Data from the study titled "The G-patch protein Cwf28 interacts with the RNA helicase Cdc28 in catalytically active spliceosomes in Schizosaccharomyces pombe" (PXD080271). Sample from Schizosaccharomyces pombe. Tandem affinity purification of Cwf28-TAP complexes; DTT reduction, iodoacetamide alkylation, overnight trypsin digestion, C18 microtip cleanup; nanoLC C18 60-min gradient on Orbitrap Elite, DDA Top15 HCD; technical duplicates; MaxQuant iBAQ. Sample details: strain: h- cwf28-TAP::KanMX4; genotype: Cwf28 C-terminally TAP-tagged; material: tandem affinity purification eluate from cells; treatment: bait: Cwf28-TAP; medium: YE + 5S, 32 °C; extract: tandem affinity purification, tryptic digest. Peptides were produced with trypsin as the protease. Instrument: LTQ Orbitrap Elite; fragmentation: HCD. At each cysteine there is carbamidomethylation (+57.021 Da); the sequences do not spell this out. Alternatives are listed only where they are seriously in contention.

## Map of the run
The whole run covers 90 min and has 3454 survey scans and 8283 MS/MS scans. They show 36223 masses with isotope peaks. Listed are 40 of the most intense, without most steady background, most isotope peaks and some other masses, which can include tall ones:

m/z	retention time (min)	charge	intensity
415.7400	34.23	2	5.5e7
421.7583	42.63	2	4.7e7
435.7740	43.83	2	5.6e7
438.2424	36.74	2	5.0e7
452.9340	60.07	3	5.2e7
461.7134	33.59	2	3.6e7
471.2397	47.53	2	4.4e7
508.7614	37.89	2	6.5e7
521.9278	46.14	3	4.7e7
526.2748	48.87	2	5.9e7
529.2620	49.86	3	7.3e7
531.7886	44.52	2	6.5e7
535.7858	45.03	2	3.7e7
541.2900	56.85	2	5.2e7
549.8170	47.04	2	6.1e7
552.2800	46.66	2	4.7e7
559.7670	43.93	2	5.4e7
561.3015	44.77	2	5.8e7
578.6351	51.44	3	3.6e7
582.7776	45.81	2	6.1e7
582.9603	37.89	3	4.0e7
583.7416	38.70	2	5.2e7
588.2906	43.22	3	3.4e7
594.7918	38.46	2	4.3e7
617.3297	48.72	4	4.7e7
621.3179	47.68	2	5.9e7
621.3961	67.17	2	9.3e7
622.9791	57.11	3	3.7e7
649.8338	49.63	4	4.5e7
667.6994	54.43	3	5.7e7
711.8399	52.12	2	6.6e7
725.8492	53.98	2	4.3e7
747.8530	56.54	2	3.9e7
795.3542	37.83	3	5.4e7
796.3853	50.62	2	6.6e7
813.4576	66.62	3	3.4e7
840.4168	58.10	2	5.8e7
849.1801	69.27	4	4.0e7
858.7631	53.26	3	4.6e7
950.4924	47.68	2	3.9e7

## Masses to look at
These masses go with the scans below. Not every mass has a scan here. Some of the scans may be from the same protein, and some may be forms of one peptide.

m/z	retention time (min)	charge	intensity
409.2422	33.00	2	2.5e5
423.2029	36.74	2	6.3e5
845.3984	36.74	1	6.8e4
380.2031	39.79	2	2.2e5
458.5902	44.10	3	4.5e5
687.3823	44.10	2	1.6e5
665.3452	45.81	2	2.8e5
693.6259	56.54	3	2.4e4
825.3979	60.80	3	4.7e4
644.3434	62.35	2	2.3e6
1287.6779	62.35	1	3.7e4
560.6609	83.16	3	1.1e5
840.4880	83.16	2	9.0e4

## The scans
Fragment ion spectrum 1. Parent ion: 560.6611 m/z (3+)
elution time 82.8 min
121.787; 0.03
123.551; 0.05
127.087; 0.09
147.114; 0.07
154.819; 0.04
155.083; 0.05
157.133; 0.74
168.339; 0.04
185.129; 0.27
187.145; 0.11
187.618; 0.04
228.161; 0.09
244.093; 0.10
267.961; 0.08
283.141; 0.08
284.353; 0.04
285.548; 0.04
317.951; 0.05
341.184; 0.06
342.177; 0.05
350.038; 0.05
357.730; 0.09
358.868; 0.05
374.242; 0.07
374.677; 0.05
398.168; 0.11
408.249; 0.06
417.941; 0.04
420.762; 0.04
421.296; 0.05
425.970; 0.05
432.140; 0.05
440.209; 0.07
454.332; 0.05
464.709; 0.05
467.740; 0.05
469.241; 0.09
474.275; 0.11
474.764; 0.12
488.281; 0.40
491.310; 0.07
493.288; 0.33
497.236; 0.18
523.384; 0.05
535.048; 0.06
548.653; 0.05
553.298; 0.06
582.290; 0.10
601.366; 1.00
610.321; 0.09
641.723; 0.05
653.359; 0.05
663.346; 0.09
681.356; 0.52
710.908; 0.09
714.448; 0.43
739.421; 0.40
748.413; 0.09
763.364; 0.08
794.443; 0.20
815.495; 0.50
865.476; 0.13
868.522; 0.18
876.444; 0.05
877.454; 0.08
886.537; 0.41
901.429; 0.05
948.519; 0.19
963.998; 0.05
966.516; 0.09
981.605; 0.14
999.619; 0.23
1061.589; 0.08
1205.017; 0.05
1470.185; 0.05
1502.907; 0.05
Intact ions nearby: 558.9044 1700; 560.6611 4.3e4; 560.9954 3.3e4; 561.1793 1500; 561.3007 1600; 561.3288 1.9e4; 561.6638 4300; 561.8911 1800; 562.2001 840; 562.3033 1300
Candidate: AIGPQDVLATLLNNLK (confidence 99%)
Protein: U2 snRNP component prp10 (prp10, Q10178)
Peak labels:
147.11: y1
374.24: y3
488.28: y4
601.37: y5
714.45: y6
357.73: y6++
815.50: y7
408.25: y7++
886.54: y8
999.62: y9
748.41: y14++
185.13: b2
582.29: b6
681.36: b7
794.44: b8
865.48: b9
966.52: b10
868.52: y8-H2O
981.61: y9-H2O
491.31: y9-H2O++
710.91: y13-H2O++
739.42: y14-H2O++
663.35: b7-H2O
948.52: b10-H2O
1061.59: b11-H2O
157.13: a2
653.36: a7
127.09: int GP-CO
155.08: int GP
244.09: int QD
283.14: int GPQ
342.18: int LNN
398.17: int GPQD
553.30: int PQDVL

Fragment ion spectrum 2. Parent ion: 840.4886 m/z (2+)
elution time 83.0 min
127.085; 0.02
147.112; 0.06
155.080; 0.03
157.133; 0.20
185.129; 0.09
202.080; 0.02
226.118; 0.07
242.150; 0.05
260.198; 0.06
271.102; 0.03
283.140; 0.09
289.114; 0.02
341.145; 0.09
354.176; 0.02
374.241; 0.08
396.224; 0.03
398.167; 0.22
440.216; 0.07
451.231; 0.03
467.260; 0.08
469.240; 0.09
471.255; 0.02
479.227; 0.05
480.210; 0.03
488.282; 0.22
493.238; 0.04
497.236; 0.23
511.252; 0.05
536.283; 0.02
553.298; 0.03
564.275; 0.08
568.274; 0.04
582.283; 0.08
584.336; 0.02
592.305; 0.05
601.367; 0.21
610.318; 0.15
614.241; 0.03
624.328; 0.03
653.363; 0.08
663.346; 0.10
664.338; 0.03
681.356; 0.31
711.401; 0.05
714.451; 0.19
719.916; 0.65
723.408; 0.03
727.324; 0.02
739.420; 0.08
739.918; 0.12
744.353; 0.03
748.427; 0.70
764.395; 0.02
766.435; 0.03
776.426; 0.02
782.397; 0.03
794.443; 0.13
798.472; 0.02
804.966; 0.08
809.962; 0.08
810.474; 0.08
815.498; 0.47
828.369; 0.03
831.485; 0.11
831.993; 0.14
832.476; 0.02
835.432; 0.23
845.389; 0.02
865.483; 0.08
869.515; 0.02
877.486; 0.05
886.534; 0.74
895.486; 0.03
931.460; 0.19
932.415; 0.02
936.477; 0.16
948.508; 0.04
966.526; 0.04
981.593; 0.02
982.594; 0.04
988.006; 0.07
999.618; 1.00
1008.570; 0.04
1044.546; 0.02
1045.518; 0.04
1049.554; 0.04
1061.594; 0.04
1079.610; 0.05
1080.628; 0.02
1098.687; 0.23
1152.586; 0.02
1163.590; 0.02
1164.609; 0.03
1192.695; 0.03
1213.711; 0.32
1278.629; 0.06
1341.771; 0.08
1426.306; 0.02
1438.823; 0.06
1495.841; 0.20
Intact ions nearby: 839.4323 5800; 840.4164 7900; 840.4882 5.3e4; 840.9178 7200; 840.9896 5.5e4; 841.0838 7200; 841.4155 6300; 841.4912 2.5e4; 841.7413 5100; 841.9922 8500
Same neutral mass as scan 1, in a different charge state and at about the same time. The peaks in common include scan 1's y3, y4, y5, y6, y7, y8, y9 and y14++.
Candidate: AIGPQDVLATLLNNLK (confidence 99%)
Protein: U2 snRNP component prp10 (prp10, Q10178)
Peak labels:
147.11: y1
260.20: y2
374.24: y3
488.28: y4
601.37: y5
714.45: y6
815.50: y7
886.53: y8
999.62: y9
1098.69: y10
1213.71: y11
1341.77: y12
1438.82: y13
719.92: y13++
1495.84: y14
748.43: y14++
804.97: y15++
185.13: b2
242.15: b3
467.26: b5
582.28: b6
681.36: b7
794.44: b8
865.48: b9
966.53: b10
1079.61: b11
1192.70: b12
471.26: y4-NH3
584.34: y5-NH3
798.47: y7-NH3
869.52: y8-NH3
982.59: y9-NH3
711.40: y13-NH3++
739.42: y14-H2O++
739.92: y14-NH3++
564.28: b6-H2O
663.35: b7-H2O
776.43: b8-H2O
948.51: b10-H2O
1061.59: b11-H2O
157.13: a2
653.36: a7
831.49: parent-H2O++
127.09: int GP-CO
155.08: int GP
226.12: int PQ
283.14: int GPQ
341.15: int PQD
396.22: int IGPQ
398.17: int GPQD
440.22: int PQDV
553.30: int PQDVL
831.99: parent-H2O++ M+1

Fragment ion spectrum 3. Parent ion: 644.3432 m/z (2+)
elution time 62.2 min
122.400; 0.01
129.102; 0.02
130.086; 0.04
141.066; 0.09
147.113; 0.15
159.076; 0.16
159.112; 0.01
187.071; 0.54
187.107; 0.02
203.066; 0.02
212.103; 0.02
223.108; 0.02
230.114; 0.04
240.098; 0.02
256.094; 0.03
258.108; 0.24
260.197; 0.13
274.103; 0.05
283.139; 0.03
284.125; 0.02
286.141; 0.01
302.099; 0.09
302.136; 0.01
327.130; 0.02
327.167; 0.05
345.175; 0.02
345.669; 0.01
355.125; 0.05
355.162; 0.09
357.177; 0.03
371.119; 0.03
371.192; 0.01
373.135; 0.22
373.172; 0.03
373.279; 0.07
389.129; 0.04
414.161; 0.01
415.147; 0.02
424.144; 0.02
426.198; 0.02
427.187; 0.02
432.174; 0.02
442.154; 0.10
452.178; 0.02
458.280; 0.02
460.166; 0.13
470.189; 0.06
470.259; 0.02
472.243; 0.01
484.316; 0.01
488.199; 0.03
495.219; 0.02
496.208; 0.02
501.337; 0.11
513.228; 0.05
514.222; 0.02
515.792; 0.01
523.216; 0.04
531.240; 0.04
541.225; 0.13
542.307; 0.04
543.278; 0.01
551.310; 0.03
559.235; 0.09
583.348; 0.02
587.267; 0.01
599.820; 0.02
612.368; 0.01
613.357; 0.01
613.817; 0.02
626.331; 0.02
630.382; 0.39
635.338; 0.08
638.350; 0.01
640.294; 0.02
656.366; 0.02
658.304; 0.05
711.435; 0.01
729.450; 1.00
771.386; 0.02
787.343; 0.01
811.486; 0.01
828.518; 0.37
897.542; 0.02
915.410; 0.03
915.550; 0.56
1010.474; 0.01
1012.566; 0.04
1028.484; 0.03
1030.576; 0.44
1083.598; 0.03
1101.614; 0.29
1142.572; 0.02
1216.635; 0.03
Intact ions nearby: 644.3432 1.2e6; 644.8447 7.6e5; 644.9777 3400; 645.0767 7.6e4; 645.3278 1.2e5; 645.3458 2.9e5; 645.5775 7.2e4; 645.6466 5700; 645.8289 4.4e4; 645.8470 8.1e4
Candidate: ADADSVVEQILK (confidence 99%)
Protein: Small ribosomal subunit protein uS15 (rps13, P28189)
Peak labels:
147.11: y1
260.20: y2
373.28: y3
501.34: y4
630.38: y5
729.45: y6
828.52: y7
915.55: y8
458.28: y8++
1030.58: y9
515.79: y9++
1101.61: y10
551.31: y10++
1216.64: y11
187.07: b2
258.11: b3
373.14: b4
460.17: b5
559.24: b6
658.30: b7
787.34: b8
915.41: b9
1028.48: b10
129.10: y1-H2O
130.09: y1-NH3
484.32: y4-NH3
612.37: y5-H2O
613.36: y5-NH3
711.44: y6-H2O
811.49: y7-NH3
897.54: y8-H2O
1012.57: y9-H2O
1083.60: y10-H2O
542.31: y10-H2O++
599.82: y11-H2O++
240.10: b3-H2O
355.13: b4-H2O
442.15: b5-H2O
541.23: b6-H2O
640.29: b7-H2O
1010.47: b10-H2O
159.08: a2
230.11: a3
432.17: a5
531.24: a6
635.34: parent-H2O++
159.11: int SV-CO
187.11: int SV
203.07: int DS
256.09: int ADS-H2O
274.10: int ADS
284.13: int DSV-H2O
302.10: int DAD
302.14: int DSV
357.18: int VEQ
371.19: int EQI
373.17: int ADSV
389.13: int DADS
470.26: int VEQI

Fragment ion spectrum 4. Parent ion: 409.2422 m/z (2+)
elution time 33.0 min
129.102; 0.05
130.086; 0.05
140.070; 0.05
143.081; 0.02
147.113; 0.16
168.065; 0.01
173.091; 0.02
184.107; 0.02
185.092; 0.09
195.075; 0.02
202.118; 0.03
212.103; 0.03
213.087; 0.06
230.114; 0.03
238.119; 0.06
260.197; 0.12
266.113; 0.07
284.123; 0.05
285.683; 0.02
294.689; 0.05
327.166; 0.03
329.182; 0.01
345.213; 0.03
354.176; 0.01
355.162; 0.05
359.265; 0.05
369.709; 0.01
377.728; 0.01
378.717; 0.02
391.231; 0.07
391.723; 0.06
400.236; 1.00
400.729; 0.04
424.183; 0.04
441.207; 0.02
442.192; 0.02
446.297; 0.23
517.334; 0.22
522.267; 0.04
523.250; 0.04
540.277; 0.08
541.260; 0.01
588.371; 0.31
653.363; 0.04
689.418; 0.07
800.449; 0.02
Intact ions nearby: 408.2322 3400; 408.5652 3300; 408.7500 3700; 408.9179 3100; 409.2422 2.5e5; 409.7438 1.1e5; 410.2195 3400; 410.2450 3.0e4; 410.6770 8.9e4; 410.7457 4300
Candidate: QTAASVIK (confidence 99%)
Protein: U2 snRNP component prp10 (prp10, Q10178)
Peak labels:
147.11: y1
260.20: y2
359.27: y3
446.30: y4
517.33: y5
588.37: y6
294.69: y6++
689.42: y7
345.21: y7++
230.11: b2
129.10: y1-H2O
130.09: y1-NH3
285.68: y6-H2O++
212.10: b2-H2O
213.09: b2-NH3
284.12: b3-NH3
354.18: b4-H2O
355.16: b4-NH3
441.21: b5-H2O
442.19: b5-NH3
540.28: b6-H2O
541.26: b6-NH3
653.36: b7-H2O
202.12: a2
400.24: parent-H2O++
400.73: parent-NH3++
143.08: int AA
173.09: int TA
329.18: int AASV

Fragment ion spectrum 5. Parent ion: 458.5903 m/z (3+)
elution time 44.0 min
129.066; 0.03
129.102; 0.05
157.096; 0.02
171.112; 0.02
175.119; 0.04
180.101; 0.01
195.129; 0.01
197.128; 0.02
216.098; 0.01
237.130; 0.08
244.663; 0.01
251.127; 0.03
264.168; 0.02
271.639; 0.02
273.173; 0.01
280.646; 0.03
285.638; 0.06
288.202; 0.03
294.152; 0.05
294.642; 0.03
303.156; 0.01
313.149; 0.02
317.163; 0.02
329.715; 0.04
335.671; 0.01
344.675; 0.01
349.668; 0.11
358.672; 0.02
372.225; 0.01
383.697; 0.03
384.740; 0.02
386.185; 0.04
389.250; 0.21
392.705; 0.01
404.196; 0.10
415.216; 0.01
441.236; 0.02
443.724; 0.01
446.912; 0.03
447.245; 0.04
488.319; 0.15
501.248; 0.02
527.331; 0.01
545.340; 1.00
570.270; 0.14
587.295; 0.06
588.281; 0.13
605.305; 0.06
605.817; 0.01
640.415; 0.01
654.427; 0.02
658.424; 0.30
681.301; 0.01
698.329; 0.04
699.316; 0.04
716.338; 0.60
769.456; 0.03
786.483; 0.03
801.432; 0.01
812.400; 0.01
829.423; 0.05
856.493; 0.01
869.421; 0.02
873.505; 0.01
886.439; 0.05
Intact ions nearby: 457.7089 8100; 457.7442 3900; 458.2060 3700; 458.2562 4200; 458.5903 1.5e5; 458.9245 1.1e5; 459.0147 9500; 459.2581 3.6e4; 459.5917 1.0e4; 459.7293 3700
Candidate: KGMSPSQIGVTLR (confidence 99%)
Protein: Small ribosomal subunit protein uS15 (rps13, P28189)
Peak labels:
175.12: y1
288.20: y2
389.25: y3
195.13: y3++
488.32: y4
244.66: y4++
545.34: y5
273.17: y5++
658.42: y6
329.72: y6++
786.48: y7
873.51: y8
317.16: b3
404.20: b4
501.25: b5
251.13: b5++
588.28: b6
294.64: b6++
716.34: b7
358.67: b7++
829.42: b8
415.22: b8++
886.44: b9
443.72: b9++
372.23: y3-NH3
527.33: y5-H2O
264.17: y5-H2O++
640.42: y6-H2O
769.46: y7-NH3
384.74: y7-H2O++
856.49: y8-NH3
386.19: b4-H2O
570.27: b6-H2O
285.64: b6-H2O++
698.33: b7-H2O
699.32: b7-NH3
349.67: b7-H2O++
812.40: b8-NH3
869.42: b9-NH3
801.43: a8
129.10: int GV-CO
157.10: int GV
171.11: int IG
216.10: int SQ
313.15: int PSQ

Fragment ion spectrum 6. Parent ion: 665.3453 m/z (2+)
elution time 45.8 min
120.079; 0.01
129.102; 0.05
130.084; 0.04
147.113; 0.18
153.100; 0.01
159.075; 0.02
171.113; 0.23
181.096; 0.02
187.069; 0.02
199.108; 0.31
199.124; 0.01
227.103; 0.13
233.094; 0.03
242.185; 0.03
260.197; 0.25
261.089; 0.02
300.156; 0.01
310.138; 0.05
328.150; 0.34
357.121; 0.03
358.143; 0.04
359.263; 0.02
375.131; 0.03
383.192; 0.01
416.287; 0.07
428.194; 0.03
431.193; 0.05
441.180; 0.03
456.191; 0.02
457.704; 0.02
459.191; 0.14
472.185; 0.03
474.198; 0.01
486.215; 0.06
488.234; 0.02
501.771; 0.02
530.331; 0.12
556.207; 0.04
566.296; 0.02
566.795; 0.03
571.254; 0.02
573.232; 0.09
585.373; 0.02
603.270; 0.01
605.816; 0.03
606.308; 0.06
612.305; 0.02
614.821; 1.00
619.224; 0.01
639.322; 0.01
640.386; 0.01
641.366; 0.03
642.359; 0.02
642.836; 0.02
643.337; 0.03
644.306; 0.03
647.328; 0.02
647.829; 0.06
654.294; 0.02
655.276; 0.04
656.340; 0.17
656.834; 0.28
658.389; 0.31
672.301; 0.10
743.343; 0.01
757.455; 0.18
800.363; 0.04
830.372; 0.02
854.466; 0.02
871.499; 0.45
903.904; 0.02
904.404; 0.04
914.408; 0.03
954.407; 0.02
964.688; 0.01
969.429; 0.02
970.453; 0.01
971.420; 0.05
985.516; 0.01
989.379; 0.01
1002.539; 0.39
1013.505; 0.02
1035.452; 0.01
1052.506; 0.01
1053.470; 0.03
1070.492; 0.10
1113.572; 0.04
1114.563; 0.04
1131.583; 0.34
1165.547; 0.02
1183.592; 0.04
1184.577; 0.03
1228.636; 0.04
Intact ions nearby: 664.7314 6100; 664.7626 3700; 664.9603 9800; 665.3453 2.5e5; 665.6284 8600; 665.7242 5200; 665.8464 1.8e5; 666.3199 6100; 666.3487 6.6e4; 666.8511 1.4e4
Candidate: TPEMNVQNGVLK (confidence 99%)
Protein: U2 snRNP component prp10 (prp10, Q10178)
Peak labels:
147.11: y1
260.20: y2
359.26: y3
416.29: y4
530.33: y5
658.39: y6
757.46: y7
871.50: y8
1002.54: y9
501.77: y9++
1131.58: y10
566.30: y10++
1228.64: y11
614.82: y11++
199.11: b2
328.15: b3
459.19: b4
573.23: b5
672.30: b6
800.36: b7
914.41: b8
971.42: b9
1070.49: b10
129.10: y1-H2O
130.08: y1-NH3
242.19: y2-H2O
641.37: y6-NH3
854.47: y8-NH3
985.52: y9-NH3
1113.57: y10-H2O
1114.56: y10-NH3
605.82: y11-H2O++
606.31: y11-NH3++
181.10: b2-H2O
310.14: b3-H2O
441.18: b4-H2O
556.21: b5-NH3
654.29: b6-H2O
655.28: b6-NH3
1053.47: b10-NH3
171.11: a2
300.16: a3
431.19: a4
644.31: a6
656.34: parent-H2O++
656.83: parent-NH3++
227.10: int PE
233.09: int EM-CO
261.09: int EM
357.12: int EMN-H2O
358.14: int PEM
375.13: int EMN
472.19: int PEMN
474.20: int EMNV
571.25: int PEMNV
566.80: y10++ M+1

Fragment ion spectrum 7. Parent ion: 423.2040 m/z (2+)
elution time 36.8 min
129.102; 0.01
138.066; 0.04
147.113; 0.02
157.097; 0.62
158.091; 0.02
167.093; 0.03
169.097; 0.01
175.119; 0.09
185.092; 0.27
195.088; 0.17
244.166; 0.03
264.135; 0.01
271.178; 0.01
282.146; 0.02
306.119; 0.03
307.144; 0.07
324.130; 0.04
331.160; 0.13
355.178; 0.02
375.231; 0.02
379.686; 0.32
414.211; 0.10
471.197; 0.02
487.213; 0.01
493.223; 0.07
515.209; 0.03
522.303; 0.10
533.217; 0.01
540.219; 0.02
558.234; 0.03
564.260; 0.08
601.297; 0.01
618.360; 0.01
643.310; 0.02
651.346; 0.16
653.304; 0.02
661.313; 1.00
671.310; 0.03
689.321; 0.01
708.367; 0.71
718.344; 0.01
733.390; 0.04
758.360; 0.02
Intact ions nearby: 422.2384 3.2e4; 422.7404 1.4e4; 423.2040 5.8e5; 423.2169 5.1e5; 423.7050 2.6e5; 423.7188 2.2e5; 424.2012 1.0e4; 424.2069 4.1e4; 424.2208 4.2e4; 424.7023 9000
Candidate: SPPAWCK (confidence 99%)
Protein: Small ribosomal subunit protein uS15 (rps13, P28189)
Peak labels:
147.11: y1
307.14: y2
493.22: y3
564.26: y4
661.31: y5
331.16: y5++
758.36: y6
379.69: y6++
185.09: b2
282.15: b3
129.10: y1-H2O
264.14: b3-H2O
157.10: a2
169.10: int PA
355.18: int PAW
515.21: int PAWC
Probable co-eluting peptide: HGEFSLR, 2+, precursor 423.22. Ions: y1 175.12, b2 195.09, b3 324.13, b4 471.20, y4 522.30, b5 558.23, y5 651.35, y6 708.37

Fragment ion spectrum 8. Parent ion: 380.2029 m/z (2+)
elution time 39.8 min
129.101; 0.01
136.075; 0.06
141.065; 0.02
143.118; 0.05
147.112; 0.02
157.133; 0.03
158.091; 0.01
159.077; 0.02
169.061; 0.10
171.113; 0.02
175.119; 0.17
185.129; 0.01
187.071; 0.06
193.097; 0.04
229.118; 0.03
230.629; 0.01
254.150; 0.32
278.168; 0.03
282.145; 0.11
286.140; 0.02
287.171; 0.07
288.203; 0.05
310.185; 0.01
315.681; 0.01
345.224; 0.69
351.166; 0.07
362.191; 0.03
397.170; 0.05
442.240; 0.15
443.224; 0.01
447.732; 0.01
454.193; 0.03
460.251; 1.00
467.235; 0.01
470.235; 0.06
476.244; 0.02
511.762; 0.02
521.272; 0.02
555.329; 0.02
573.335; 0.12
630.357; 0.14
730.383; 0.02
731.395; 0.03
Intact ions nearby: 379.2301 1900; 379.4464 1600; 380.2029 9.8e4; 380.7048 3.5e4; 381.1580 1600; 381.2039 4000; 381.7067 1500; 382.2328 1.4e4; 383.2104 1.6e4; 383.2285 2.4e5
Candidate: EGIDGIR (confidence 99%)
Protein: U2 snRNP component prp10 (prp10, Q10178)
Peak labels:
175.12: y1
288.20: y2
345.22: y3
460.25: y4
230.63: y4++
573.34: y5
287.17: y5++
630.36: y6
315.68: y6++
187.07: b2
158.09: y1-NH3
442.24: y4-H2O
443.22: y4-NH3
555.33: y5-H2O
278.17: y5-H2O++
169.06: b2-H2O
282.15: b3-H2O
397.17: b4-H2O
454.19: b5-H2O
159.08: a2
143.12: int GI-CO
171.11: int GI
229.12: int ID
286.14: int GID

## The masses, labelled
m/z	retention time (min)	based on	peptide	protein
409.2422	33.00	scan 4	QTAASVIK	prp10
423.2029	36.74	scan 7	SPPAWCK	rps13
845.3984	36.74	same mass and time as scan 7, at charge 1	SPPAWCK	rps13
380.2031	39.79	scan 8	EGIDGIR	prp10
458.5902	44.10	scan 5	KGMSPSQIGVTLR	rps13
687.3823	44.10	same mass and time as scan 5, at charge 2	KGMSPSQIGVTLR	rps13
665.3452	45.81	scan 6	TPEMNVQNGVLK	prp10
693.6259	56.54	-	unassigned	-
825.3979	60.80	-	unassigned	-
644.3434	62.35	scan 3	ADADSVVEQILK	rps13
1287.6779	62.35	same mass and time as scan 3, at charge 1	ADADSVVEQILK	rps13
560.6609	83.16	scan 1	AIGPQDVLATLLNNLK	prp10
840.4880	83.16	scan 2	AIGPQDVLATLLNNLK	prp10

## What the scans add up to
- Scans 1, 2, 4, 6 and 8: 4 peptides of U2 snRNP component prp10 (prp10, Q10178). These scans cover residues 988-1003, 1039-1050, 1087-1094 and 1133-1139 of its 1205 residues.
- Scans 3, 5 and 7: 3 peptides of Small ribosomal subunit protein uS15 (rps13, P28189). These scans cover residues 21-39 and 43-55 of its 151 residues.